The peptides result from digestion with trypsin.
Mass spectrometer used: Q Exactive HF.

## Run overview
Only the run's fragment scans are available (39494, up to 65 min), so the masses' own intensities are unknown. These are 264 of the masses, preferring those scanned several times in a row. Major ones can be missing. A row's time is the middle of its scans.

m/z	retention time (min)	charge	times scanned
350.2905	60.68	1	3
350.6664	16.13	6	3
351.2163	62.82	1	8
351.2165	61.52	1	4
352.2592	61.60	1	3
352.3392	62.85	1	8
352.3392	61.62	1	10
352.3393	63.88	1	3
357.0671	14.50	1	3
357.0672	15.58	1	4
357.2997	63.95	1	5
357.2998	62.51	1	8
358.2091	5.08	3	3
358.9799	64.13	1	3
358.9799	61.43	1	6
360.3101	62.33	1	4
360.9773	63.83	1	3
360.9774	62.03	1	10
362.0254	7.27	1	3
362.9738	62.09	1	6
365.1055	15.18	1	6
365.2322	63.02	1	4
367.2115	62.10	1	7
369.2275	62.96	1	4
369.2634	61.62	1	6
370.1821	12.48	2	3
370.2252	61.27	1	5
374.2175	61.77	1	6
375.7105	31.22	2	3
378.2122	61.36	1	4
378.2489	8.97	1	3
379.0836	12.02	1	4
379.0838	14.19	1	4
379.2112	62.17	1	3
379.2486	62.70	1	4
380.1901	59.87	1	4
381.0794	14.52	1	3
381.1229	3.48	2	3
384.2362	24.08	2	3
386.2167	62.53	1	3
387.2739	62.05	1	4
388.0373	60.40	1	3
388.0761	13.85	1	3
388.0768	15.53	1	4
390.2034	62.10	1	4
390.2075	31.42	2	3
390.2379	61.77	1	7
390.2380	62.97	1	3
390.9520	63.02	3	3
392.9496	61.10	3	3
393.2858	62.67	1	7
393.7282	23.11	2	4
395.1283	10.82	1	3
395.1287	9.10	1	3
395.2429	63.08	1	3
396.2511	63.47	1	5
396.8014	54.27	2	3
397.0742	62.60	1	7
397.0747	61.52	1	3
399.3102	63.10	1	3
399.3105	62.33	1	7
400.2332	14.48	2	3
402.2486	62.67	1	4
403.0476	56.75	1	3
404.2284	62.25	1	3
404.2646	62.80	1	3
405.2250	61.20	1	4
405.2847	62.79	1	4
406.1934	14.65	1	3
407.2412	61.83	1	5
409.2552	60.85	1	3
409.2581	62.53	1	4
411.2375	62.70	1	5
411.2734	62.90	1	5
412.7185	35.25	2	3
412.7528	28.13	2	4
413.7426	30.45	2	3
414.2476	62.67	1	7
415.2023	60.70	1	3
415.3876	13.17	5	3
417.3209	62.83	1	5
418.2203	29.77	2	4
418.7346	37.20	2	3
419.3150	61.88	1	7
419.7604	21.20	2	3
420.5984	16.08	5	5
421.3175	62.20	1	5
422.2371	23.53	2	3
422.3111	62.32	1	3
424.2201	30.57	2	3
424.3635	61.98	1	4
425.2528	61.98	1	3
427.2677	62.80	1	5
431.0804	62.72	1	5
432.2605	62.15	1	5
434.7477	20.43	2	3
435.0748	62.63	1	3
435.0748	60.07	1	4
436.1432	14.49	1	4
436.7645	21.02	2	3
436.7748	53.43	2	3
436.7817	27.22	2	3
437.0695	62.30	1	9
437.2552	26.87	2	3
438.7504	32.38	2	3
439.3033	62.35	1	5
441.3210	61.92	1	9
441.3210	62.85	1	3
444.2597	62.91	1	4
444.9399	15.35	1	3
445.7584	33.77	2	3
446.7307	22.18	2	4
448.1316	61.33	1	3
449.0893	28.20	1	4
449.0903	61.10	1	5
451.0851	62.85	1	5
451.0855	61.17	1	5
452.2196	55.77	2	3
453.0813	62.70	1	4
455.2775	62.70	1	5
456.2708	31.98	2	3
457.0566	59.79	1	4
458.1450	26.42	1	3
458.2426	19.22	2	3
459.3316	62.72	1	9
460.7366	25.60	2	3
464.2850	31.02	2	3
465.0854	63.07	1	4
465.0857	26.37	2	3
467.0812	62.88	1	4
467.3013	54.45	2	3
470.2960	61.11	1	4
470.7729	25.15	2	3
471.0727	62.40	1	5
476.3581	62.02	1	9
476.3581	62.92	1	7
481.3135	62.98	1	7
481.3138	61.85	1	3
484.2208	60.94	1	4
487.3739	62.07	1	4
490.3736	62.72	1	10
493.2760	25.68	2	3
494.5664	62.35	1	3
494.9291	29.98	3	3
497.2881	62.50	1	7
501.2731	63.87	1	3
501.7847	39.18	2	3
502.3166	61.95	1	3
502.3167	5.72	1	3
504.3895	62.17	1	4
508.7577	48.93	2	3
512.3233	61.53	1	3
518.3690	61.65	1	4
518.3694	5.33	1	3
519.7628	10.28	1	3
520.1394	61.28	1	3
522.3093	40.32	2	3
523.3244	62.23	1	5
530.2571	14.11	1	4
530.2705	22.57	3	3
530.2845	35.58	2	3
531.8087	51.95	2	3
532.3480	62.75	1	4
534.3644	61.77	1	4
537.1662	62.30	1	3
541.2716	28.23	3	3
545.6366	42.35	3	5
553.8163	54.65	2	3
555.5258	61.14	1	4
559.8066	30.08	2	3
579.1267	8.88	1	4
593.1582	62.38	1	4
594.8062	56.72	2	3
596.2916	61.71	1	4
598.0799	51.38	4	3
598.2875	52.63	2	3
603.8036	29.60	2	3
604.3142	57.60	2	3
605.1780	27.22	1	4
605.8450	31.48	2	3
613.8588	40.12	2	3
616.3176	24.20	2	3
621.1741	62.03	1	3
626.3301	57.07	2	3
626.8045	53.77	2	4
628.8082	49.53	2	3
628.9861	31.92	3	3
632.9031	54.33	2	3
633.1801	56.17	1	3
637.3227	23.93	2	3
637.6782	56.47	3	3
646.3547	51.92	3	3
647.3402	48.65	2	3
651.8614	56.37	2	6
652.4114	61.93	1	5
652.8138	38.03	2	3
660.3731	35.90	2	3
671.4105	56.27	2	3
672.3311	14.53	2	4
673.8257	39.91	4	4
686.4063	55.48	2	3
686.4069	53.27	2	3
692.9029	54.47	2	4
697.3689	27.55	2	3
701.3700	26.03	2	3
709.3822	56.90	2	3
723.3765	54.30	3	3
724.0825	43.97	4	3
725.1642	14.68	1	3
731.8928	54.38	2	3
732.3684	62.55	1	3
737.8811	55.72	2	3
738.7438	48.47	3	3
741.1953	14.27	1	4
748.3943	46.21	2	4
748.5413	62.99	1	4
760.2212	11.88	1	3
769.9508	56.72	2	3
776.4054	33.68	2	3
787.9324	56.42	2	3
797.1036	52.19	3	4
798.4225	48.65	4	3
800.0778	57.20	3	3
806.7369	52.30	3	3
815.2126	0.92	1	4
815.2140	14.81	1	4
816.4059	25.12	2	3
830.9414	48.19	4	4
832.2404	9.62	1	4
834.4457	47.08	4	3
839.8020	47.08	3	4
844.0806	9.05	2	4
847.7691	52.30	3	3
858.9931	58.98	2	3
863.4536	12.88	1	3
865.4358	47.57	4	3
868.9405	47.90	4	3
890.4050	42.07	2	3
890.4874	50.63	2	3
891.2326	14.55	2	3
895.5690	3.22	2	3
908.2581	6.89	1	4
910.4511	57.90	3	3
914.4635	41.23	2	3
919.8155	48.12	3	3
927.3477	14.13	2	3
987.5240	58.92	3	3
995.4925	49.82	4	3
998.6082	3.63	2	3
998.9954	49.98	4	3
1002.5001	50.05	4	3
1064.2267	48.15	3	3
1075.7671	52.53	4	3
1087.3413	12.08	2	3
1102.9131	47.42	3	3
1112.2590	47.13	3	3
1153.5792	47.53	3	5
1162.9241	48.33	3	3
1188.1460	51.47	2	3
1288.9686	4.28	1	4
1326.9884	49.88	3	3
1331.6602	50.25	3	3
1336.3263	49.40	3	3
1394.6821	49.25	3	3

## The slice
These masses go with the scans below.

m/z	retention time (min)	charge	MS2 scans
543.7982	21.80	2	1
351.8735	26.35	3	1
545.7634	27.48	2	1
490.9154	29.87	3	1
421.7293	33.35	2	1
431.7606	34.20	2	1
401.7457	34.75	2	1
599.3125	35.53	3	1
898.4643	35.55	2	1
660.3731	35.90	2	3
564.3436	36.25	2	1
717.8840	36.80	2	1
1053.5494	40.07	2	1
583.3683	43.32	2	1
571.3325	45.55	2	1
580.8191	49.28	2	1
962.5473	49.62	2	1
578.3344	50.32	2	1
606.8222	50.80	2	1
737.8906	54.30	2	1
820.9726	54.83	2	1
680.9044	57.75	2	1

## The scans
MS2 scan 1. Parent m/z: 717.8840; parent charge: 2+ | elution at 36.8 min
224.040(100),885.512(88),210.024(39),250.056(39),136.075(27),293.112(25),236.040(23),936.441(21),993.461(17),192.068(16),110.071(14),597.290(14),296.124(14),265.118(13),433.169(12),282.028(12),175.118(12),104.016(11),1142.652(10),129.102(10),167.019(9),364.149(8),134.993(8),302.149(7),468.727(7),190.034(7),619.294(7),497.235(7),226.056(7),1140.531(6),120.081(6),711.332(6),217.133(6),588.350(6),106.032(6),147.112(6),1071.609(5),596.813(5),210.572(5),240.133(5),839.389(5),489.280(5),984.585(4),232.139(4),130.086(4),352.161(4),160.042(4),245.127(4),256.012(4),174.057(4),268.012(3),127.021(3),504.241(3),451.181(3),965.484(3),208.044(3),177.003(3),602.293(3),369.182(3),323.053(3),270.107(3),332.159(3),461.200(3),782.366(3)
Best match: YEASVPTVVGAVSR
Conf.: confident, 99%
Competing matches: none
Matched peaks:
224.040(100) [none],885.512(88) [y9],210.024(39) [none],250.056(39) [none],136.075(27) [immonium Y],293.112(25) [b2],236.040(23) [none],936.441(21) [none],993.461(17) [none],192.068(16) [none],110.071(14) [none],597.290(14) [none],296.124(14) [none],265.118(13) [a2],433.169(12) [b4-H2O],282.028(12) [none],175.118(12) [y1],104.016(11) [none],1142.652(10) [y12],129.102(10) [none],167.019(9) [none],364.149(8) [b3],134.993(8) [none],302.149(7) [none],468.727(7) [none],190.034(7) [none],619.294(7) [none],497.235(7) [none],226.056(7) [none],1140.531(6) [none],120.081(6) [none],711.332(6) [none],217.133(6) [none],588.350(6) [y6],106.032(6) [none],147.112(6) [none],1071.609(5) [y11],596.813(5) [none],210.572(5) [none],240.133(5) [none],839.389(5) [none],489.280(5) [y5],984.585(4) [y10],232.139(4) [none],130.086(4) [none],352.161(4) [none],160.042(4) [none],245.127(4) [y2-NH3],256.012(4) [none],174.057(4) [none],268.012(3) [none],127.021(3) [none],504.241(3) [none],451.181(3) [b4],965.484(3) [none],208.044(3) [none],177.003(3) [none],602.293(3) [none],369.182(3) [none],323.053(3) [none],270.107(3) [none],332.159(3) [none],461.200(3) [none],782.366(3) [none]

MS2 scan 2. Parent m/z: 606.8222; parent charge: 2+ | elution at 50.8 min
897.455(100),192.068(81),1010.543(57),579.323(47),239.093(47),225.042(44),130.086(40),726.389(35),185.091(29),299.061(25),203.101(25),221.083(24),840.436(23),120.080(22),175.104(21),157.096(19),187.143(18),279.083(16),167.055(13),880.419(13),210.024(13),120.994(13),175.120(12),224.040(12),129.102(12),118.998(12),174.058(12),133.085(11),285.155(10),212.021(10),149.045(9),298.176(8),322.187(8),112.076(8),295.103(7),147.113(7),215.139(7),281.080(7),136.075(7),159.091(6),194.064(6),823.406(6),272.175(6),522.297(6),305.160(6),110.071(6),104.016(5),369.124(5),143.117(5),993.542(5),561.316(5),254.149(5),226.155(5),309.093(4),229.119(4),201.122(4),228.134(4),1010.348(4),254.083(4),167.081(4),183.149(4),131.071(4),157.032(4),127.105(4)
Best match: TTLGNFGSLFR
Conf.: confident, 99%
Competing matches: none
Matched peaks:
897.455(100) [y8],192.068(81) [none],1010.543(57) [y9],579.323(47) [y5],239.093(47) [none],225.042(44) [none],130.086(40) [none],726.389(35) [y6],185.091(29) [b2-H2O],299.061(25) [none],203.101(25) [b2],221.083(24) [none],840.436(23) [y7],120.080(22) [immonium F],175.104(21) [none],157.096(19) [none],187.143(18) [none],279.083(16) [none],167.055(13) [none],880.419(13) [y8-NH3],210.024(13) [none],120.994(13) [none],175.120(12) [y1],224.040(12) [none],129.102(12) [none],118.998(12) [none],174.058(12) [none],133.085(11) [none],285.155(10) [int(LGN)],212.021(10) [none],149.045(9) [none],298.176(8) [b3-H2O],322.187(8) [y2],112.076(8) [none],295.103(7) [none],147.113(7) [none],215.139(7) [none],281.080(7) [none],136.075(7) [none],159.091(6) [none],194.064(6) [none],823.406(6) [y7-NH3],272.175(6) [none],522.297(6) [y4],305.160(6) [y2-NH3],110.071(6) [none],104.016(5) [none],369.124(5) [none],143.117(5) [none],993.542(5) [none],561.316(5) [y5-H2O],254.149(5) [none],226.155(5) [none],309.093(4) [none],229.119(4) [none],201.122(4) [none],228.134(4) [none],1010.348(4) [none],254.083(4) [none],167.081(4) [none],183.149(4) [none],131.071(4) [none],157.032(4) [none],127.105(4) [none]

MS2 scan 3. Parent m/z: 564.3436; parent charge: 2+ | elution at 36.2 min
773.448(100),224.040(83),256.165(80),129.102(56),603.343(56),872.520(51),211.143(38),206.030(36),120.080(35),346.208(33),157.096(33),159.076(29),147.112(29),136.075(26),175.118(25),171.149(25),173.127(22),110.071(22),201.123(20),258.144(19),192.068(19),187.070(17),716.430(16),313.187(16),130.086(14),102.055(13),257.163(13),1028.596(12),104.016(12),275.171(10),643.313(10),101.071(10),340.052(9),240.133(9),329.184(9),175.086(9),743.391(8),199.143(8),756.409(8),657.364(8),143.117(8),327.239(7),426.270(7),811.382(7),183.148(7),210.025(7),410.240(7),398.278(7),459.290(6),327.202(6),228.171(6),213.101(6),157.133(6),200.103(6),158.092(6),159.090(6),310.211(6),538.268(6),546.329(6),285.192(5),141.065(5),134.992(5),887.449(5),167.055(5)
Best match: VGVVGLGSIAQK
Conf.: confident, 99%
Competing matches: none
Matched peaks:
773.448(100) [y8],224.040(83) [none],256.165(80) [b3],129.102(56) [a2],603.343(56) [y6],872.520(51) [y9],211.143(38) [none],206.030(36) [none],120.080(35) [none],346.208(33) [y3],157.096(33) [b2],159.076(29) [none],147.112(29) [y1],136.075(26) [none],175.118(25) [none],171.149(25) [int(VV-CO)],173.127(22) [int(SI-CO)],110.071(22) [none],201.123(20) [int(SI)],258.144(19) [y2-NH3],192.068(19) [none],187.070(17) [none],716.430(16) [y7],313.187(16) [int(IAQ)],130.086(14) [y1-NH3],102.055(13) [none],257.163(13) [none],1028.596(12) [none],104.016(12) [none],275.171(10) [y2],643.313(10) [none],101.071(10) [immonium Q],340.052(9) [none],240.133(9) [none],329.184(9) [y3-NH3],175.086(9) [none],743.391(8) [none],199.143(8) [int(VV)],756.409(8) [none],657.364(8) [none],143.117(8) [none],327.239(7) [none],426.270(7) [none],811.382(7) [none],183.148(7) [none],210.025(7) [none],410.240(7) [none],398.278(7) [none],459.290(6) [y4],327.202(6) [int(VGLG)],228.171(6) [a3],213.101(6) [none],157.133(6) [none],200.103(6) [int(AQ)],158.092(6) [none],159.090(6) [none],310.211(6) [none],538.268(6) [none],546.329(6) [none],285.192(5) [none],141.065(5) [none],134.992(5) [none],887.449(5) [none],167.055(5) [none]

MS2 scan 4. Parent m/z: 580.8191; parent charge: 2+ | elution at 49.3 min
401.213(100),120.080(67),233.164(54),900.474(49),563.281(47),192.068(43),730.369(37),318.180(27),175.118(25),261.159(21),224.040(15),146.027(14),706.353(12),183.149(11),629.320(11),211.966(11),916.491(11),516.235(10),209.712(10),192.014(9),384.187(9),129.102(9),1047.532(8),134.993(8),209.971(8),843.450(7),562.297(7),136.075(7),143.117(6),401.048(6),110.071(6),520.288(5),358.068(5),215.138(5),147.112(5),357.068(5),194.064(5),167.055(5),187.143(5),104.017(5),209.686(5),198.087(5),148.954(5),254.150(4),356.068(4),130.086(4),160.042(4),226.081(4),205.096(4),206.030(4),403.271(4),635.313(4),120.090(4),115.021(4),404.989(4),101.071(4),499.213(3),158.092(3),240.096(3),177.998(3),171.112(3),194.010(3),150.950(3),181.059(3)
Best match: LFGLTIDPER
Conf.: confident, 99%
Competing matches: none
Matched peaks:
401.213(100) [y3],120.080(67) [immonium F],233.164(54) [a2],900.474(49) [y8],563.281(47) [none],192.068(43) [none],730.369(37) [y6],318.180(27) [b3],175.118(25) [y1],261.159(21) [b2],224.040(15) [none],146.027(14) [none],706.353(12) [none],183.149(11) [none],629.320(11) [y5],211.966(11) [none],916.491(11) [none],516.235(10) [y4],209.712(10) [none],192.014(9) [none],384.187(9) [y3-NH3],129.102(9) [none],1047.532(8) [y9],134.993(8) [none],209.971(8) [none],843.450(7) [y7],562.297(7) [none],136.075(7) [none],143.117(6) [int(GL-CO)],401.048(6) [none],110.071(6) [none],520.288(5) [none],358.068(5) [none],215.138(5) [int(LT)],147.112(5) [none],357.068(5) [none],194.064(5) [none],167.055(5) [none],187.143(5) [int(LT-CO)],104.017(5) [none],209.686(5) [none],198.087(5) [none],148.954(5) [none],254.150(4) [none],356.068(4) [none],130.086(4) [none],160.042(4) [none],226.081(4) [none],205.096(4) [int(FG)],206.030(4) [none],403.271(4) [none],635.313(4) [none],120.090(4) [none],115.021(4) [none],404.989(4) [none],101.071(4) [none],499.213(3) [y4-NH3],158.092(3) [y1-NH3],240.096(3) [none],177.998(3) [none],171.112(3) [int(GL)],194.010(3) [none],150.950(3) [none],181.059(3) [none]

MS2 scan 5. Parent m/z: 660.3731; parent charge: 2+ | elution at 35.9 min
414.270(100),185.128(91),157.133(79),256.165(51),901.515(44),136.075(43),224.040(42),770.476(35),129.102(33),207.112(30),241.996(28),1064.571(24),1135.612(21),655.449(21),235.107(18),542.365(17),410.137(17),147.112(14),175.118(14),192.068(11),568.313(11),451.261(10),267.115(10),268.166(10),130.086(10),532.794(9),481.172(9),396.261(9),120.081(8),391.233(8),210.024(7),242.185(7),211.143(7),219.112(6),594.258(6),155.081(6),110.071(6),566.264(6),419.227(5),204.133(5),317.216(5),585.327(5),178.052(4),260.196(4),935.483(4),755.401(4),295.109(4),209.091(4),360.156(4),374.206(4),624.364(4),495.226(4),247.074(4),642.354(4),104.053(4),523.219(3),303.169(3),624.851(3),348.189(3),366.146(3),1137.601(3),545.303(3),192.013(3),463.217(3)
Best match: ALAYMDLKPGIK
Conf.: confident, 99%
Competing matches: none
Matched peaks:
414.270(100) [y4],185.128(91) [b2],157.133(79) [a2],256.165(51) [b3],901.515(44) [y8],136.075(43) [immonium Y],224.040(42) [none],770.476(35) [y7],129.102(33) [y1-H2O],207.112(30) [int(AY-CO)],241.996(28) [none],1064.571(24) [y9],1135.612(21) [y10],655.449(21) [y6],235.107(18) [int(AY)],542.365(17) [y5],410.137(17) [int(YMD)],147.112(14) [y1],175.118(14) [none],192.068(11) [none],568.313(11) [y10^2+],451.261(10) [y8^2+],267.115(10) [int(YM-CO)],268.166(10) [int(PGI)],130.086(10) [y1-NH3],532.794(9) [y9^2+],481.172(9) [int(AYMD)],396.261(9) [y4-H2O],120.081(8) [none],391.233(8) [a4],210.024(7) [none],242.185(7) [y2-H2O],211.143(7) [none],219.112(6) [none],594.258(6) [none],155.081(6) [int(PG)],110.071(6) [none],566.264(6) [none],419.227(5) [b4],204.133(5) [none],317.216(5) [y3],585.327(5) [none],178.052(4) [none],260.196(4) [y2],935.483(4) [none],755.401(4) [none],295.109(4) [int(YM)],209.091(4) [none],360.156(4) [int(MDL)],374.206(4) [none],624.364(4) [none],495.226(4) [none],247.074(4) [int(MD)],642.354(4) [none],104.053(4) [immonium M],523.219(3) [int(YMDL)],303.169(3) [none],624.851(3) [y11^2+],348.189(3) [int(LAY)],366.146(3) [int(AYM)],1137.601(3) [none],545.303(3) [none],192.013(3) [none],463.217(3) [none]

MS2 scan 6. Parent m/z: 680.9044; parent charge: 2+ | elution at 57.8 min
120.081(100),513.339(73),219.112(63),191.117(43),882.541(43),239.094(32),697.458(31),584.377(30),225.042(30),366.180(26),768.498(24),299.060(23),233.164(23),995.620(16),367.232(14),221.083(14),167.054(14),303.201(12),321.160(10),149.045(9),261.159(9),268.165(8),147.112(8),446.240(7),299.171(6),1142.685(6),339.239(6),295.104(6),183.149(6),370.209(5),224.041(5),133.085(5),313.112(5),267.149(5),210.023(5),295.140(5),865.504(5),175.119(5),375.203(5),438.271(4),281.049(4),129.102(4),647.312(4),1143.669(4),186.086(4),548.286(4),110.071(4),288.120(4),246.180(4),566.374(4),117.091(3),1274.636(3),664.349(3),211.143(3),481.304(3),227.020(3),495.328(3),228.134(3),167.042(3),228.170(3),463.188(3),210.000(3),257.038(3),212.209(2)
Best match: AFFLNALAPLGVK
Conf.: confident, 99%
Competing matches: none
Matched peaks:
120.081(100) [immonium F],513.339(73) [y5],219.112(63) [b2],191.117(43) [a2],882.541(43) [y9],239.094(32) [none],697.458(31) [y7],584.377(30) [y6],225.042(30) [none],366.180(26) [b3],768.498(24) [y8],299.060(23) [none],233.164(23) [int(FL-CO)],995.620(16) [y10],367.232(14) [int(PLGV)],221.083(14) [none],167.054(14) [none],303.201(12) [y3],321.160(10) [none],149.045(9) [none],261.159(9) [int(FL)],268.165(8) [int(PLG)],147.112(8) [y1],446.240(7) [int(FLNA)],299.171(6) [int(LNA)],1142.685(6) [y11],339.239(6) [none],295.104(6) [none],183.149(6) [int(PL-CO)],370.209(5) [int(NALA)],224.041(5) [none],133.085(5) [none],313.112(5) [none],267.149(5) [none],210.023(5) [none],295.140(5) [none],865.504(5) [y9-NH3],175.119(5) [none],375.203(5) [int(FLN)],438.271(4) [none],281.049(4) [none],129.102(4) [y1-H2O],647.312(4) [b6-NH3],1143.669(4) [none],186.086(4) [int(NA)],548.286(4) [none],110.071(4) [none],288.120(4) [none],246.180(4) [y2],566.374(4) [none],117.091(3) [none],1274.636(3) [none],664.349(3) [b6],211.143(3) [int(PL)],481.304(3) [none],227.020(3) [none],495.328(3) [none],228.134(3) [int(LN)],167.042(3) [none],228.170(3) [y2-H2O],463.188(3) [none],210.000(3) [none],257.038(3) [none],212.209(2) [none]

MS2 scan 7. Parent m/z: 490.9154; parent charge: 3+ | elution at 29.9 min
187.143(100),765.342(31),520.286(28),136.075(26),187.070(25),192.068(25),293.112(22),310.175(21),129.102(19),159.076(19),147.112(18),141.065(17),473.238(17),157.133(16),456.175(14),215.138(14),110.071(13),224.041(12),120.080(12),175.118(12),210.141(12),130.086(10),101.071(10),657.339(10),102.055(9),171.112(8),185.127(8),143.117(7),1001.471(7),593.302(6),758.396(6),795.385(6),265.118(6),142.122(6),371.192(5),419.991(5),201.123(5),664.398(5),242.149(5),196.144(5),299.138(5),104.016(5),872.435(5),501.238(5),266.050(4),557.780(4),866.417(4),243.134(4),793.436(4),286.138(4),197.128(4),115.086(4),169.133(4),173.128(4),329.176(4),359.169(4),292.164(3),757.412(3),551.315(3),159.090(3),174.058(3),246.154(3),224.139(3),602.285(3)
Best match: GEVALENTHPFTR
Conf.: confident, 99%
Competing matches: none
Matched peaks:
187.143(100) [none],765.342(31) [none],520.286(28) [y4],136.075(26) [none],187.070(25) [b2],192.068(25) [none],293.112(22) [none],310.175(21) [none],129.102(19) [none],159.076(19) [a2],147.112(18) [none],141.065(17) [none],473.238(17) [none],157.133(16) [none],456.175(14) [none],215.138(14) [none],110.071(13) [immonium H],224.041(12) [none],120.080(12) [immonium F],175.118(12) [y1],210.141(12) [none],130.086(10) [none],101.071(10) [none],657.339(10) [y5],102.055(9) [immonium E],171.112(8) [none],185.127(8) [none],143.117(7) [none],1001.471(7) [y8],593.302(6) [y10^2+],758.396(6) [y6],795.385(6) [none],265.118(6) [none],142.122(6) [none],371.192(5) [none],419.991(5) [none],201.123(5) [none],664.398(5) [none],242.149(5) [none],196.144(5) [none],299.138(5) [none],104.016(5) [none],872.435(5) [y7],501.238(5) [y8^2+],266.050(4) [none],557.780(4) [y9^2+],866.417(4) [none],243.134(4) [none],793.436(4) [none],286.138(4) [b3],197.128(4) [none],115.086(4) [none],169.133(4) [none],173.128(4) [none],329.176(4) [y5^2+],359.169(4) [none],292.164(3) [none],757.412(3) [none],551.315(3) [none],159.090(3) [none],174.058(3) [none],246.154(3) [none],224.139(3) [none],602.285(3) [none]

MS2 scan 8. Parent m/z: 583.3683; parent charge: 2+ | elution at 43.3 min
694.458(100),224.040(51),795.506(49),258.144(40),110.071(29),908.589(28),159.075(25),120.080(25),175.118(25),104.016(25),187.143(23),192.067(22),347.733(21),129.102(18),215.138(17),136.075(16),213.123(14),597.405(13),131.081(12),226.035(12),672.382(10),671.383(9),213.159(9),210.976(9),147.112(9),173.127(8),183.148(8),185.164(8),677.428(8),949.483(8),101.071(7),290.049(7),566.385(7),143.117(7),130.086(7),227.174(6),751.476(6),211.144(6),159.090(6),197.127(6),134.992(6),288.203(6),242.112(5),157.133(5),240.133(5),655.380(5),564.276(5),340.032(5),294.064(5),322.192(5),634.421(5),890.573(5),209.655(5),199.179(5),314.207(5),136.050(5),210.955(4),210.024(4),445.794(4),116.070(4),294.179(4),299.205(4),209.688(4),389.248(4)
Best match: SAVLTPPVILR
Conf.: confident, 99%
Competing matches: none
Matched peaks:
694.458(100) [y6],224.040(51) [none],795.506(49) [y7],258.144(40) [b3],110.071(29) [none],908.589(28) [y8],159.075(25) [b2],120.080(25) [none],175.118(25) [y1],104.016(25) [none],187.143(23) [int(LT-CO)],192.067(22) [none],347.733(21) [y6^2+],129.102(18) [none],215.138(17) [int(LT)],136.075(16) [none],213.123(14) [none],597.405(13) [y5],131.081(12) [a2],226.035(12) [none],672.382(10) [none],671.383(9) [none],213.159(9) [int(VL)],210.976(9) [none],147.112(9) [none],173.127(8) [none],183.148(8) [none],185.164(8) [int(VL-CO)],677.428(8) [y6-NH3],949.483(8) [none],101.071(7) [none],290.049(7) [none],566.385(7) [none],143.117(7) [none],130.086(7) [none],227.174(6) [int(IL)],751.476(6) [none],211.144(6) [none],159.090(6) [none],197.127(6) [int(PV)],134.992(6) [none],288.203(6) [y2],242.112(5) [none],157.133(5) [none],240.133(5) [b3-H2O],655.380(5) [none],564.276(5) [none],340.032(5) [none],294.064(5) [none],322.192(5) [none],634.421(5) [none],890.573(5) [y8-H2O],209.655(5) [none],199.179(5) [int(IL-CO)],314.207(5) [int(VLT)],136.050(5) [none],210.955(4) [none],210.024(4) [none],445.794(4) [y8-H2O^2+],116.070(4) [none],294.179(4) [int(PPV)],299.205(4) [y5^2+],209.688(4) [none],389.248(4) [y7-H2O^2+]

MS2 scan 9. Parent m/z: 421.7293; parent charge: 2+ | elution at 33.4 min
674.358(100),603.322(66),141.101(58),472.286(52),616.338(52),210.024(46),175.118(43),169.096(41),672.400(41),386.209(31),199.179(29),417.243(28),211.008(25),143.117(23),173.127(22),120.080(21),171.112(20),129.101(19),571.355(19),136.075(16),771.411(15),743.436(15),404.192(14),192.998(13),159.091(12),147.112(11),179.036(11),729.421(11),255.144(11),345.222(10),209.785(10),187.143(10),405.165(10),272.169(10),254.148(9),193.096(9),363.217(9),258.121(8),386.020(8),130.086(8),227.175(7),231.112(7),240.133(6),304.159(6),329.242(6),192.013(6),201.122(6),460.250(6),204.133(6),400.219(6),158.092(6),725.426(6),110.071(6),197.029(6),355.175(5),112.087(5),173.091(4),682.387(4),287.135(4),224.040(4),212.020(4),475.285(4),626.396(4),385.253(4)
Best match: APAWLER
Conf.: confident, 99%
Competing matches: none
Matched peaks:
674.358(100) [y5],603.322(66) [y4],141.101(58) [a2],472.286(52) [none],616.338(52) [none],210.024(46) [none],175.118(43) [y1],169.096(41) [b2],672.400(41) [none],386.209(31) [y6^2+],199.179(29) [none],417.243(28) [y3],211.008(25) [none],143.117(23) [none],173.127(22) [none],120.080(21) [none],171.112(20) [none],129.101(19) [none],571.355(19) [none],136.075(16) [none],771.411(15) [y6],743.436(15) [none],404.192(14) [none],192.998(13) [none],159.091(12) [immonium W],147.112(11) [none],179.036(11) [none],729.421(11) [none],255.144(11) [none],345.222(10) [none],209.785(10) [none],187.143(10) [none],405.165(10) [none],272.169(10) [none],254.148(9) [none],193.096(9) [none],363.217(9) [none],258.121(8) [none],386.020(8) [none],130.086(8) [none],227.175(7) [none],231.112(7) [none],240.133(6) [b3],304.159(6) [y2],329.242(6) [none],192.013(6) [none],201.122(6) [none],460.250(6) [none],204.133(6) [none],400.219(6) [y3-NH3],158.092(6) [y1-NH3],725.426(6) [none],110.071(6) [none],197.029(6) [none],355.175(5) [int(PAW)],112.087(5) [immonium R-NH3],173.091(4) [none],682.387(4) [none],287.135(4) [y2-NH3],224.040(4) [none],212.020(4) [none],475.285(4) [none],626.396(4) [none],385.253(4) [none]

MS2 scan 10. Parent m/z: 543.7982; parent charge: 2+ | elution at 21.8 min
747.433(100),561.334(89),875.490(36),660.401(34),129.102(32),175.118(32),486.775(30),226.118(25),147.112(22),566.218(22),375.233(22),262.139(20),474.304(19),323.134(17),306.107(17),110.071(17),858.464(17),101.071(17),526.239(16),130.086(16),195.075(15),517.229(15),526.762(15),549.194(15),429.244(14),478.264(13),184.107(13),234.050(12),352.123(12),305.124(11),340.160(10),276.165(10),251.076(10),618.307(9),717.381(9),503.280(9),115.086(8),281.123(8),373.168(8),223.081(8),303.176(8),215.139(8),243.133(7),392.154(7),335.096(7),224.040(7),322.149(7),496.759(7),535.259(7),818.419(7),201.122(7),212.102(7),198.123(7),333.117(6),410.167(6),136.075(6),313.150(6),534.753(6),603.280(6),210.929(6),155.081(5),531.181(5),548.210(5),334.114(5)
Best match: NPQSVSVVTR
Conf.: confident, 99%
Competing matches: none
Matched peaks:
747.433(100) [y7],561.334(89) [y5],875.490(36) [y8],660.401(34) [y6],129.102(32) [none],175.118(32) [y1],486.775(30) [y9^2+],226.118(25) [int(PQ)],147.112(22) [none],566.218(22) [none],375.233(22) [y3],262.139(20) [none],474.304(19) [y4],323.134(17) [b3-NH3],306.107(17) [none],110.071(17) [none],858.464(17) [y8-NH3],101.071(17) [immonium Q],526.239(16) [none],130.086(16) [none],195.075(15) [b2-NH3],517.229(15) [none],526.762(15) [none],549.194(15) [none],429.244(14) [y8-H2O^2+],478.264(13) [y9-NH3^2+],184.107(13) [a2],234.050(12) [none],352.123(12) [none],305.124(11) [none],340.160(10) [b3],276.165(10) [y2],251.076(10) [none],618.307(9) [none],717.381(9) [none],503.280(9) [none],115.086(8) [none],281.123(8) [none],373.168(8) [none],223.081(8) [none],303.176(8) [none],215.139(8) [none],243.133(7) [none],392.154(7) [none],335.096(7) [none],224.040(7) [none],322.149(7) [b3-H2O],496.759(7) [none],535.259(7) [none],818.419(7) [none],201.122(7) [int(VT)],212.102(7) [b2],198.123(7) [int(PQ-CO)],333.117(6) [none],410.167(6) [b4-NH3],136.075(6) [none],313.150(6) [int(PQS)],534.753(6) [none],603.280(6) [none],210.929(6) [none],155.081(5) [none],531.181(5) [none],548.210(5) [none],334.114(5) [none]

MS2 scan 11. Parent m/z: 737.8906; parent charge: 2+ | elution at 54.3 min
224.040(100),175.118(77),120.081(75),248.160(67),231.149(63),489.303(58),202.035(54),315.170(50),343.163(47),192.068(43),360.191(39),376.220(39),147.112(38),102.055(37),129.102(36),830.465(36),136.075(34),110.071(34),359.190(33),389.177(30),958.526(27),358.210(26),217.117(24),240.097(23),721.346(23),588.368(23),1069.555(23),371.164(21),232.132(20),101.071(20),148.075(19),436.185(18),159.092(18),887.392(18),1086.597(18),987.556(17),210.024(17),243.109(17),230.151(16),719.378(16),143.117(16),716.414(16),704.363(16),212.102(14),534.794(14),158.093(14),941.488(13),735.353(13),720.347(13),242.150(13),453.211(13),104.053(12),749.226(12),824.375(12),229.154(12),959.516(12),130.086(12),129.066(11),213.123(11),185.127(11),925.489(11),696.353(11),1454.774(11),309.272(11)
Best match: not identified

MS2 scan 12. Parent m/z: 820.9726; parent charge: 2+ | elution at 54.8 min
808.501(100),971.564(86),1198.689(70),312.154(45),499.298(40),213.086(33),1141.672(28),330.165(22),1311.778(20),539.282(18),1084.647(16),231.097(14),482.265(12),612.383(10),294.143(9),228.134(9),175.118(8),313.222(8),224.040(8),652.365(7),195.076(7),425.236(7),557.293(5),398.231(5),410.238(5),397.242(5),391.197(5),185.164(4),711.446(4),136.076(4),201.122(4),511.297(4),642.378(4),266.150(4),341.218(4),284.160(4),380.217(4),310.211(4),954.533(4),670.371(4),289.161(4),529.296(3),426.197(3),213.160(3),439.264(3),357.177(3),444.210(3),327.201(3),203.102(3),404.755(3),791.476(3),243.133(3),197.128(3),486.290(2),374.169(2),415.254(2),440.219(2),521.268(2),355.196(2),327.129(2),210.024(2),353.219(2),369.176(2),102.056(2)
Best match: ETVLGGIYPVLPLGGR
Conf.: confident, 99%
Competing matches: none
Matched peaks:
808.501(100) [y8],971.564(86) [y9],1198.689(70) [y12],312.154(45) [b3-H2O],499.298(40) [y5],213.086(33) [b2-H2O],1141.672(28) [y11],330.165(22) [b3],1311.778(20) [y13],539.282(18) [b6-H2O],1084.647(16) [y10],231.097(14) [b2],482.265(12) [b5-H2O],612.383(10) [y6],294.143(9) [none],228.134(9) [int(LGG)],175.118(8) [y1],313.222(8) [none],224.040(8) [none],652.365(7) [b7-H2O],195.076(7) [none],425.236(7) [b4-H2O],557.293(5) [b6],398.231(5) [none],410.238(5) [none],397.242(5) [none],391.197(5) [int(GGIY)],185.164(4) [int(VL-CO)],711.446(4) [y7],136.076(4) [immonium Y],201.122(4) [int(TV)],511.297(4) [none],642.378(4) [a7],266.150(4) [none],341.218(4) [int(LGGI)],284.160(4) [none],380.217(4) [none],310.211(4) [int(PVL)],954.533(4) [y9-NH3],670.371(4) [b7],289.161(4) [y3],529.296(3) [a6],426.197(3) [none],213.160(3) [int(VL)],439.264(3) [none],357.177(3) [none],444.210(3) [none],327.201(3) [int(VLGG)],203.102(3) [a2],404.755(3) [y8^2+],791.476(3) [y8-NH3],243.133(3) [none],197.128(3) [int(PV)],486.290(2) [y9^2+],374.169(2) [none],415.254(2) [none],440.219(2) [none],521.268(2) [none],355.196(2) [none],327.129(2) [none],210.024(2) [none],353.219(2) [none],369.176(2) [none],102.056(2) [a1]

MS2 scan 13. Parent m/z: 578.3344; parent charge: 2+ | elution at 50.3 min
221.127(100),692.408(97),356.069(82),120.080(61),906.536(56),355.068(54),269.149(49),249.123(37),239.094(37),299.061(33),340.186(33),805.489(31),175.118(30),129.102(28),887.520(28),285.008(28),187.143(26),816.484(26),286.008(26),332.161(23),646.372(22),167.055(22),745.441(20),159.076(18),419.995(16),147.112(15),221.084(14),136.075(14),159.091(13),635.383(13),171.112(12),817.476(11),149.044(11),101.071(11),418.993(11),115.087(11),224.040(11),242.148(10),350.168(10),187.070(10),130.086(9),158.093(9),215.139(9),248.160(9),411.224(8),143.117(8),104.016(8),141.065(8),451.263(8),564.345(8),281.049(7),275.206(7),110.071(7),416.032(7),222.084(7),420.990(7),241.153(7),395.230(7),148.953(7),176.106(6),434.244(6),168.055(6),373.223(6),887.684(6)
Best match: TFTIGALYLR at M+1
Conf.: confident, 99%
Competing matches: none
Matched peaks:
221.127(100) [a2],692.408(97) [y6],356.069(82) [none],120.080(61) [immonium F],906.536(56) [y8],355.068(54) [none],269.149(49) [none],249.123(37) [b2],239.094(37) [none],299.061(33) [none],340.186(33) [none],805.489(31) [y7],175.118(30) [y1],129.102(28) [none],887.520(28) [none],285.008(28) [none],187.143(26) [none],816.484(26) [none],286.008(26) [none],332.161(23) [b3-H2O],646.372(22) [none],167.055(22) [none],745.441(20) [none],159.076(18) [none],419.995(16) [none],147.112(15) [none],221.084(14) [none],136.075(14) [immonium Y],159.091(13) [none],635.383(13) [y5],171.112(12) [none],817.476(11) [none],149.044(11) [none],101.071(11) [none],418.993(11) [none],115.087(11) [none],224.040(11) [none],242.148(10) [int(IGA)],350.168(10) [b3],187.070(10) [none],130.086(9) [none],158.093(9) [y1-NH3],215.139(9) [none],248.160(9) [none],411.224(8) [none],143.117(8) [none],104.016(8) [none],141.065(8) [none],451.263(8) [y3],564.345(8) [y4],281.049(7) [none],275.206(7) [none],110.071(7) [none],416.032(7) [none],222.084(7) [none],420.990(7) [none],241.153(7) [none],395.230(7) [none],148.953(7) [none],176.106(6) [none],434.244(6) [none],168.055(6) [none],373.223(6) [none],887.684(6) [none]

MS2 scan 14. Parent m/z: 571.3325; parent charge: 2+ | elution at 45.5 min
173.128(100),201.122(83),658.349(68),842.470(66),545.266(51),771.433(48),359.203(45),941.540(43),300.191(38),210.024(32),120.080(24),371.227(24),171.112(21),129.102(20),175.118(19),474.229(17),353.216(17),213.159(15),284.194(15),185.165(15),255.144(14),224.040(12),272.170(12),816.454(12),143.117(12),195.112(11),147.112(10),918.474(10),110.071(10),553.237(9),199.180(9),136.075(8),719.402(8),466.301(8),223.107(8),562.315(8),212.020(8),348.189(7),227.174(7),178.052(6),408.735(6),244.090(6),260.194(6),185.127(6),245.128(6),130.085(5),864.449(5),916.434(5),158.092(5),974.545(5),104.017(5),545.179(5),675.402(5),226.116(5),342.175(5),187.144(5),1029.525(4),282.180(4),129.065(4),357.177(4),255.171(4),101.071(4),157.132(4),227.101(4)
Best match: SIVALLADSPR
Conf.: confident, 99%
Competing matches: none
Matched peaks:
173.128(100) [a2],201.122(83) [b2],658.349(68) [y6],842.470(66) [y8],545.266(51) [y5],771.433(48) [y7],359.203(45) [y3],941.540(43) [y9],300.191(38) [b3],210.024(32) [none],120.080(24) [none],371.227(24) [b4],171.112(21) [int(VA)],129.102(20) [none],175.118(19) [y1],474.229(17) [y4],353.216(17) [b4-H2O],213.159(15) [int(IV)],284.194(15) [int(IVA)],185.165(15) [int(IV-CO)],255.144(14) [y2-NH3],224.040(12) [none],272.170(12) [y2],816.454(12) [none],143.117(12) [int(VA-CO)],195.112(11) [none],147.112(10) [none],918.474(10) [none],110.071(10) [none],553.237(9) [none],199.180(9) [int(LL-CO)],136.075(8) [none],719.402(8) [none],466.301(8) [b5-H2O],223.107(8) [none],562.315(8) [none],212.020(8) [none],348.189(7) [none],227.174(7) [int(LL)],178.052(6) [none],408.735(6) [none],244.090(6) [none],260.194(6) [none],185.127(6) [int(AL)],245.128(6) [none],130.085(5) [none],864.449(5) [none],916.434(5) [none],158.092(5) [y1-NH3],974.545(5) [none],104.017(5) [none],545.179(5) [none],675.402(5) [none],226.116(5) [none],342.175(5) [y3-NH3],187.144(5) [none],1029.525(4) [none],282.180(4) [b3-H2O],129.065(4) [none],357.177(4) [none],255.171(4) [none],101.071(4) [none],157.132(4) [int(AL-CO)],227.101(4) [none]

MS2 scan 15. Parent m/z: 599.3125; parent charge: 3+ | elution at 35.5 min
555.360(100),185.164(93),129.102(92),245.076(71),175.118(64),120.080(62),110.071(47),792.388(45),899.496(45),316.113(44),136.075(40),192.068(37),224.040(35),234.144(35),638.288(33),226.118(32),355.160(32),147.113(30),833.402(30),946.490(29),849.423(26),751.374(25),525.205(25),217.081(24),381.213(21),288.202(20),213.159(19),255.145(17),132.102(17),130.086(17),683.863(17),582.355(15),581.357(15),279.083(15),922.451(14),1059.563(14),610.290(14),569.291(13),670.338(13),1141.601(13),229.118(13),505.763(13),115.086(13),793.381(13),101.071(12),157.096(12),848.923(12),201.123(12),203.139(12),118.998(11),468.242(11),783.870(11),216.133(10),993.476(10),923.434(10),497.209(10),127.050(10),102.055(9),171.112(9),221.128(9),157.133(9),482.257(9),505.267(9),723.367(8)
Best match: VLGNTDHIIYTSTFSK
Conf.: confident, 99%
Competing matches: none
Matched peaks:
555.360(100) [none],185.164(93) [a2],129.102(92) [y1-H2O],245.076(71) [none],175.118(64) [none],120.080(62) [immonium F],110.071(47) [immonium H],792.388(45) [y14^2+],899.496(45) [none],316.113(44) [none],136.075(40) [immonium Y],192.068(37) [none],224.040(35) [none],234.144(35) [y2],638.288(33) [none],226.118(32) [none],355.160(32) [none],147.113(30) [y1],833.402(30) [y7],946.490(29) [y8],849.423(26) [none],751.374(25) [none],525.205(25) [none],217.081(24) [none],381.213(21) [y3],288.202(20) [none],213.159(19) [b2],255.145(17) [none],132.102(17) [none],130.086(17) [y1-NH3],683.863(17) [none],582.355(15) [none],581.357(15) [none],279.083(15) [none],922.451(14) [none],1059.563(14) [y9],610.290(14) [none],569.291(13) [y5],670.338(13) [y6],1141.601(13) [none],229.118(13) [none],505.763(13) [none],115.086(13) [none],793.381(13) [none],101.071(12) [none],157.096(12) [none],848.923(12) [y15^2+],201.123(12) [none],203.139(12) [none],118.998(11) [none],468.242(11) [b5-NH3],783.870(11) [y14-NH3^2+],216.133(10) [y2-H2O],993.476(10) [none],923.434(10) [none],497.209(10) [none],127.050(10) [none],102.055(9) [none],171.112(9) [none],221.128(9) [none],157.133(9) [none],482.257(9) [y4],505.267(9) [none],723.367(8) [none]

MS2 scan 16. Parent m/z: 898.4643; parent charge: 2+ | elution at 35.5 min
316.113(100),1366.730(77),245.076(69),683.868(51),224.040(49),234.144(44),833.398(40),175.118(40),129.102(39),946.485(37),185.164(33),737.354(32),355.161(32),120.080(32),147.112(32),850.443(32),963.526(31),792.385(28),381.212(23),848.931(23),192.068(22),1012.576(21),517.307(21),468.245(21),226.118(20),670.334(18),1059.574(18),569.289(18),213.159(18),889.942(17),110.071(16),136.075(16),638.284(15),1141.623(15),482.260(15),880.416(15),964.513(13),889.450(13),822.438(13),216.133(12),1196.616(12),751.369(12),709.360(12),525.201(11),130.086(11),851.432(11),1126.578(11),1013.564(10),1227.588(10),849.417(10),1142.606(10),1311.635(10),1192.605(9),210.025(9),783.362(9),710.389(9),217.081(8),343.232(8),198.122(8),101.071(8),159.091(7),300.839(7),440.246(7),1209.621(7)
Same neutral mass as scan 15, at another charge and at about the same time. The peaks in common include that scan's y4, y5, y6, y7, y8, y9, y14^2+ and y15^2+.
Best match: VLGNTDHIIYTSTFSK
Conf.: confident, 99%
Competing matches: none
Matched peaks:
316.113(100) [none],1366.730(77) [none],245.076(69) [none],683.868(51) [none],224.040(49) [none],234.144(44) [y2],833.398(40) [y7],175.118(40) [none],129.102(39) [y1-H2O],946.485(37) [y8],185.164(33) [a2],737.354(32) [b7],355.161(32) [none],120.080(32) [immonium F],147.112(32) [y1],850.443(32) [b8],963.526(31) [b9],792.385(28) [y14^2+],381.212(23) [y3],848.931(23) [y15^2+],192.068(22) [none],1012.576(21) [none],517.307(21) [none],468.245(21) [b5-NH3],226.118(20) [none],670.334(18) [y6],1059.574(18) [y9],569.289(18) [y5],213.159(18) [b2],889.942(17) [precursor-NH3^2+],110.071(16) [immonium H],136.075(16) [immonium Y],638.284(15) [none],1141.623(15) [none],482.260(15) [y4],880.416(15) [none],964.513(13) [none],889.450(13) [precursor-H2O^2+],822.438(13) [a8],216.133(12) [y2-H2O],1196.616(12) [y10],751.369(12) [none],709.360(12) [a7],525.201(11) [none],130.086(11) [y1-NH3],851.432(11) [none],1126.578(11) [b10],1013.564(10) [none],1227.588(10) [none],849.417(10) [none],1142.606(10) [none],1311.635(10) [y11],1192.605(9) [none],210.025(9) [none],783.362(9) [none],710.389(9) [none],217.081(8) [int(TD)],343.232(8) [none],198.122(8) [none],101.071(8) [none],159.091(7) [none],300.839(7) [none],440.246(7) [none],1209.621(7) [b11-H2O]

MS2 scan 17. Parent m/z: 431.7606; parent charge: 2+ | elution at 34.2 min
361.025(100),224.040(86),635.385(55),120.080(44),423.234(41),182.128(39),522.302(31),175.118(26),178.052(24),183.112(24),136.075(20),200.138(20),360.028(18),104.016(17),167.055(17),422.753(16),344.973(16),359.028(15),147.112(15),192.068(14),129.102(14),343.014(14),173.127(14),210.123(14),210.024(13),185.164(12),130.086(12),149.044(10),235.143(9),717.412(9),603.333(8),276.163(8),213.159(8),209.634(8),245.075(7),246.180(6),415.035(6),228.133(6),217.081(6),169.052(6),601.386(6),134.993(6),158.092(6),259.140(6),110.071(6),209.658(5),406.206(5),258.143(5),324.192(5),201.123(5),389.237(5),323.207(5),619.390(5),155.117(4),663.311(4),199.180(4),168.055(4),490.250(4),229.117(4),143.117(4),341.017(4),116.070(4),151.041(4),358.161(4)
Best match: QVLVFTR
Conf.: confident, 99%
Competing matches: none
Matched peaks:
361.025(100) [none],224.040(86) [none],635.385(55) [y5],120.080(44) [immonium F],423.234(41) [y3],182.128(39) [none],522.302(31) [y4],175.118(26) [y1],178.052(24) [none],183.112(24) [none],136.075(20) [none],200.138(20) [a2],360.028(18) [none],104.016(17) [none],167.055(17) [none],422.753(16) [precursor-H2O^2+],344.973(16) [none],359.028(15) [none],147.112(15) [none],192.068(14) [none],129.102(14) [none],343.014(14) [none],173.127(14) [none],210.123(14) [b2-H2O],210.024(13) [none],185.164(12) [none],130.086(12) [none],149.044(10) [none],235.143(9) [none],717.412(9) [none],603.333(8) [none],276.163(8) [y2],213.159(8) [none],209.634(8) [none],245.075(7) [none],246.180(6) [none],415.035(6) [none],228.133(6) [b2],217.081(6) [none],169.052(6) [none],601.386(6) [none],134.993(6) [none],158.092(6) [y1-NH3],259.140(6) [y2-NH3],110.071(6) [none],209.658(5) [none],406.206(5) [y3-NH3],258.143(5) [none],324.192(5) [b3-NH3],201.123(5) [none],389.237(5) [none],323.207(5) [b3-H2O],619.390(5) [none],155.117(4) [none],663.311(4) [none],199.180(4) [none],168.055(4) [none],490.250(4) [none],229.117(4) [none],143.117(4) [none],341.017(4) [none],116.070(4) [none],151.041(4) [none],358.161(4) [none]

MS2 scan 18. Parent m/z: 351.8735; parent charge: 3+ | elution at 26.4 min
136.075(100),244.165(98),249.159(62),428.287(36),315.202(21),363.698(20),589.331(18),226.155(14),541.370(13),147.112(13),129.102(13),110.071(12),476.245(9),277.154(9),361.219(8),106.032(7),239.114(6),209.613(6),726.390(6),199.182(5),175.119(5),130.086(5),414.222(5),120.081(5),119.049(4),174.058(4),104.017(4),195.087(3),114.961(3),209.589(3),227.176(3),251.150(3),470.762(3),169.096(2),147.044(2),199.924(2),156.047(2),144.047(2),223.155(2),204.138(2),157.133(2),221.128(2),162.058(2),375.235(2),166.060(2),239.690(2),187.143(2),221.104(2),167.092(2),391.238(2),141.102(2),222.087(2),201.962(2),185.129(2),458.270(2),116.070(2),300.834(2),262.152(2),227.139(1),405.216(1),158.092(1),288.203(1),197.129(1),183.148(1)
Best match: ILTHLDVSR
Conf.: confident, 99%
Competing matches: none
Matched peaks:
136.075(100) [none],244.165(98) [none],249.159(62) [none],428.287(36) [none],315.202(21) [none],363.698(20) [y6^2+],589.331(18) [y5],226.155(14) [none],541.370(13) [none],147.112(13) [none],129.102(13) [none],110.071(12) [immonium H],476.245(9) [y4],277.154(9) [none],361.219(8) [y3],106.032(7) [none],239.114(6) [none],209.613(6) [none],726.390(6) [y6],199.182(5) [a2],175.119(5) [y1],130.086(5) [none],414.222(5) [y7^2+],120.081(5) [none],119.049(4) [none],174.058(4) [none],104.017(4) [none],195.087(3) [none],114.961(3) [none],209.589(3) [none],227.176(3) [b2],251.150(3) [none],470.762(3) [y8^2+],169.096(2) [none],147.044(2) [none],199.924(2) [none],156.047(2) [none],144.047(2) [none],223.155(2) [none],204.138(2) [none],157.133(2) [none],221.128(2) [none],162.058(2) [none],375.235(2) [none],166.060(2) [none],239.690(2) [none],187.143(2) [none],221.104(2) [none],167.092(2) [none],391.238(2) [none],141.102(2) [none],222.087(2) [none],201.962(2) [none],185.129(2) [none],458.270(2) [none],116.070(2) [none],300.834(2) [none],262.152(2) [y2],227.139(1) [none],405.216(1) [y7-H2O^2+],158.092(1) [y1-NH3],288.203(1) [none],197.129(1) [none],183.148(1) [none]

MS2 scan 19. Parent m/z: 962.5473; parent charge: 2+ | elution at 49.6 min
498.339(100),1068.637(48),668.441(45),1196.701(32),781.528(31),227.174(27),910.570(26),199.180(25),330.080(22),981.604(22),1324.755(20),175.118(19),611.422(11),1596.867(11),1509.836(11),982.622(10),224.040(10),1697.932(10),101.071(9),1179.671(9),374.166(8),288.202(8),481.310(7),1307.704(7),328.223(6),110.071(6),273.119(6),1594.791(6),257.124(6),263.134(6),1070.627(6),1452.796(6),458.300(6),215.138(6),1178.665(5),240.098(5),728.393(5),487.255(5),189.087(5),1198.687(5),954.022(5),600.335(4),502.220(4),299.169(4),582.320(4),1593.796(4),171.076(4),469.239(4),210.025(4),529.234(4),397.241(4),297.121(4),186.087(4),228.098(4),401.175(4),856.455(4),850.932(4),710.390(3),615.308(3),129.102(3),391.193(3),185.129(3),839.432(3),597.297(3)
Best match: ILTSGQQQSAELGLPLLR
Conf.: confident, 99%
Competing matches: none
Matched peaks:
498.339(100) [y4],1068.637(48) [y10],668.441(45) [y6],1196.701(32) [y11],781.528(31) [y7],227.174(27) [b2],910.570(26) [y8],199.180(25) [a2],330.080(22) [none],981.604(22) [y9],1324.755(20) [y12],175.118(19) [y1],611.422(11) [y5],1596.867(11) [y15],1509.836(11) [y14],982.622(10) [none],224.040(10) [none],1697.932(10) [y16],101.071(9) [immonium Q],1179.671(9) [y11-NH3],374.166(8) [int(TSGQ)],288.202(8) [y2],481.310(7) [y4-NH3],1307.704(7) [none],328.223(6) [b3],110.071(6) [none],273.119(6) [int(SGQ)],1594.791(6) [none],257.124(6) [int(QQ)],263.134(6) [none],1070.627(6) [none],1452.796(6) [none],458.300(6) [none],215.138(6) [int(LT)],1178.665(5) [none],240.098(5) [none],728.393(5) [b7],487.255(5) [none],189.087(5) [int(TS)],1198.687(5) [none],954.022(5) [precursor-NH3^2+],600.335(4) [b6],502.220(4) [none],299.169(4) [none],582.320(4) [b6-H2O],1593.796(4) [none],171.076(4) [int(TS-H2O)],469.239(4) [none],210.025(4) [none],529.234(4) [none],397.241(4) [b4-H2O],297.121(4) [none],186.087(4) [int(GQ)],228.098(4) [none],401.175(4) [int(SGQQ)],856.455(4) [b8],850.932(4) [none],710.390(3) [b7-H2O],615.308(3) [none],129.102(3) [none],391.193(3) [none],185.129(3) [none],839.432(3) [b8-NH3],597.297(3) [none]

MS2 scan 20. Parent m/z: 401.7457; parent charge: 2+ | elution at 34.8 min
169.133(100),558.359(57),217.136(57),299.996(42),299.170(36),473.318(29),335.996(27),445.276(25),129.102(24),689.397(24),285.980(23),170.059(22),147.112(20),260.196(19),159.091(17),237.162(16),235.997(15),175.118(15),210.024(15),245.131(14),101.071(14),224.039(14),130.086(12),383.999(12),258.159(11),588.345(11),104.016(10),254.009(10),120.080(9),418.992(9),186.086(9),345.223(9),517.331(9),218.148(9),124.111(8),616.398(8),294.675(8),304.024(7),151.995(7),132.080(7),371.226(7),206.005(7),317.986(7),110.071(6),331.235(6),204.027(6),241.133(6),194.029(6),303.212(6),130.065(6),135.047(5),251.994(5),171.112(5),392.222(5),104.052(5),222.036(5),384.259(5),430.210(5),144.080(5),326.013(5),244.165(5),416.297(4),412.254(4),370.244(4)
Best match: LMLGQLK
Conf.: fairly confident, 90%
Competing matches: none
Matched peaks:
169.133(100) [none],558.359(57) [y5],217.136(57) [a2],299.996(42) [none],299.170(36) [int(LGQ)],473.318(29) [none],335.996(27) [none],445.276(25) [y4],129.102(24) [y1-H2O],689.397(24) [y6],285.980(23) [none],170.059(22) [none],147.112(20) [y1],260.196(19) [y2],159.091(17) [none],237.162(16) [none],235.997(15) [none],175.118(15) [none],210.024(15) [none],245.131(14) [b2],101.071(14) [immonium Q],224.039(14) [none],130.086(12) [y1-NH3],383.999(12) [none],258.159(11) [none],588.345(11) [none],104.016(10) [none],254.009(10) [none],120.080(9) [none],418.992(9) [none],186.086(9) [none],345.223(9) [none],517.331(9) [none],218.148(9) [none],124.111(8) [none],616.398(8) [none],294.675(8) [none],304.024(7) [none],151.995(7) [none],132.080(7) [none],371.226(7) [y3-NH3],206.005(7) [none],317.986(7) [none],110.071(6) [none],331.235(6) [none],204.027(6) [none],241.133(6) [none],194.029(6) [none],303.212(6) [none],130.065(6) [none],135.047(5) [none],251.994(5) [none],171.112(5) [none],392.222(5) [none],104.052(5) [immonium M],222.036(5) [none],384.259(5) [none],430.210(5) [int(MLGQ)],144.080(5) [none],326.013(5) [none],244.165(5) [none],416.297(4) [none],412.254(4) [int(LGQL)],370.244(4) [y3-H2O]

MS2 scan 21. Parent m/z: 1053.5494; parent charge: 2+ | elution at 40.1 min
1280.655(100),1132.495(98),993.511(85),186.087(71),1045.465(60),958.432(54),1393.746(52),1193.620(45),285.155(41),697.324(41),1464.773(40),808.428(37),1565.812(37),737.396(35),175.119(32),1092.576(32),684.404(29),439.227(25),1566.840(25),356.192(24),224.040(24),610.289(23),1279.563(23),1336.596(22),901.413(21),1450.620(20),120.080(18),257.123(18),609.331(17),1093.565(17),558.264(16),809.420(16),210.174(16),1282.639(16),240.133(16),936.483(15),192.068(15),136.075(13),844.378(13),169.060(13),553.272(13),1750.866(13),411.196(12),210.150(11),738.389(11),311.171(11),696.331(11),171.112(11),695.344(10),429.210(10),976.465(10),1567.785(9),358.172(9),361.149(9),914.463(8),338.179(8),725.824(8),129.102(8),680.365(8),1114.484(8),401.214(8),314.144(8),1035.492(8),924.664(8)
Best match: GQVAGQTALSTVGQAGAGLTYR
Conf.: confident, 99%
Competing matches: none
Matched peaks:
1280.655(100) [y13],1132.495(98) [none],993.511(85) [y10],186.087(71) [b2],1045.465(60) [none],958.432(54) [none],1393.746(52) [y14],1193.620(45) [y12],285.155(41) [b3],697.324(41) [none],1464.773(40) [y15],808.428(37) [y8],1565.812(37) [y16],737.396(35) [y7],175.119(32) [y1],1092.576(32) [y11],684.404(29) [none],439.227(25) [y3],1566.840(25) [none],356.192(24) [b4],224.040(24) [none],610.289(23) [none],1279.563(23) [none],1336.596(22) [none],901.413(21) [none],1450.620(20) [none],120.080(18) [none],257.123(18) [int(AGQ)],609.331(17) [y5],1093.565(17) [none],558.264(16) [none],809.420(16) [b9-NH3],210.174(16) [none],1282.639(16) [none],240.133(16) [none],936.483(15) [y9],192.068(15) [none],136.075(13) [immonium Y],844.378(13) [none],169.060(13) [b2-NH3],553.272(13) [none],1750.866(13) [none],411.196(12) [none],210.150(11) [none],738.389(11) [none],311.171(11) [none],696.331(11) [b8-NH3],171.112(11) [int(VA)],695.344(10) [b8-H2O],429.210(10) [none],976.465(10) [none],1567.785(9) [none],358.172(9) [int(AGQT)],361.149(9) [none],914.463(8) [none],338.179(8) [y2],725.824(8) [none],129.102(8) [none],680.365(8) [y6],1114.484(8) [none],401.214(8) [none],314.144(8) [int(GQAG)],1035.492(8) [none],924.664(8) [none]

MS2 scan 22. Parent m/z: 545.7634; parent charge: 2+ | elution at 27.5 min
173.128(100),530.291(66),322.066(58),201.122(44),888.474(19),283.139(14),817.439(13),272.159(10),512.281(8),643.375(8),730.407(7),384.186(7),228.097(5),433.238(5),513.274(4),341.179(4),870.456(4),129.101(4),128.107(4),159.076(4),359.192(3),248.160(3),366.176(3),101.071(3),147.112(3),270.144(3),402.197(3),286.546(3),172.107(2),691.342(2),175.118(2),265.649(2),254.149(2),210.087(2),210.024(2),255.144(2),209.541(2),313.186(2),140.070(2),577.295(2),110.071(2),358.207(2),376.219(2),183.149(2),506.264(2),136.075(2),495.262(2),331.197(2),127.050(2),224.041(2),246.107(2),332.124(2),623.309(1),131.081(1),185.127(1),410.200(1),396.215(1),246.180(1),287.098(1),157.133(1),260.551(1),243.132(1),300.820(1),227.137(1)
Best match: GDNLNAMEVK
Conf.: leaning, 75%
Competing matches: none
Matched peaks:
173.128(100) [none],530.291(66) [none],322.066(58) [none],201.122(44) [none],888.474(19) [none],283.139(14) [none],817.439(13) [none],272.159(10) [none],512.281(8) [none],643.375(8) [none],730.407(7) [none],384.186(7) [none],228.097(5) [none],433.238(5) [none],513.274(4) [none],341.179(4) [none],870.456(4) [none],129.101(4) [y1-H2O],128.107(4) [none],159.076(4) [none],359.192(3) [none],248.160(3) [none],366.176(3) [none],101.071(3) [none],147.112(3) [y1],270.144(3) [none],402.197(3) [none],286.546(3) [none],172.107(2) [none],691.342(2) [y6],175.118(2) [none],265.649(2) [none],254.149(2) [none],210.087(2) [none],210.024(2) [none],255.144(2) [none],209.541(2) [none],313.186(2) [none],140.070(2) [none],577.295(2) [y5],110.071(2) [none],358.207(2) [none],376.219(2) [none],183.149(2) [none],506.264(2) [y4],136.075(2) [none],495.262(2) [none],331.197(2) [none],127.050(2) [none],224.041(2) [none],246.107(2) [none],332.124(2) [none],623.309(1) [none],131.081(1) [none],185.127(1) [none],410.200(1) [none],396.215(1) [none],246.180(1) [y2],287.098(1) [b3],157.133(1) [none],260.551(1) [none],243.132(1) [none],300.820(1) [none],227.137(1) [none]

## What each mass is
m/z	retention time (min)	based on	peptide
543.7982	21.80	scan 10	NPQSVSVVTR
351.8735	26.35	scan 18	ILTHLDVSR
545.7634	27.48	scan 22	GDNLNAMEVK (uncertain)
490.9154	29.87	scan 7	GEVALENTHPFTR
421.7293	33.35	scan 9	APAWLER
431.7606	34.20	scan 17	QVLVFTR
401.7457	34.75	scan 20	LMLGQLK
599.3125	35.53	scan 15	VLGNTDHIIYTSTFSK
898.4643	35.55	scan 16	VLGNTDHIIYTSTFSK
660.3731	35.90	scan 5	ALAYMDLKPGIK
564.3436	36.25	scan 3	VGVVGLGSIAQK
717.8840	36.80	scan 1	YEASVPTVVGAVSR
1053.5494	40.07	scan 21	GQVAGQTALSTVGQAGAGLTYR
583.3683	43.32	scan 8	SAVLTPPVILR
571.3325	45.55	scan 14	SIVALLADSPR
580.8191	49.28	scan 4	LFGLTIDPER
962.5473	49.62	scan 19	ILTSGQQQSAELGLPLLR
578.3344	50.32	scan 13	TFTIGALYLR at M+1
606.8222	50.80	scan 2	TTLGNFGSLFR
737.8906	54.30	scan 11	no label
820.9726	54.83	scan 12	ETVLGGIYPVLPLGGR
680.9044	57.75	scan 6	AFFLNALAPLGVK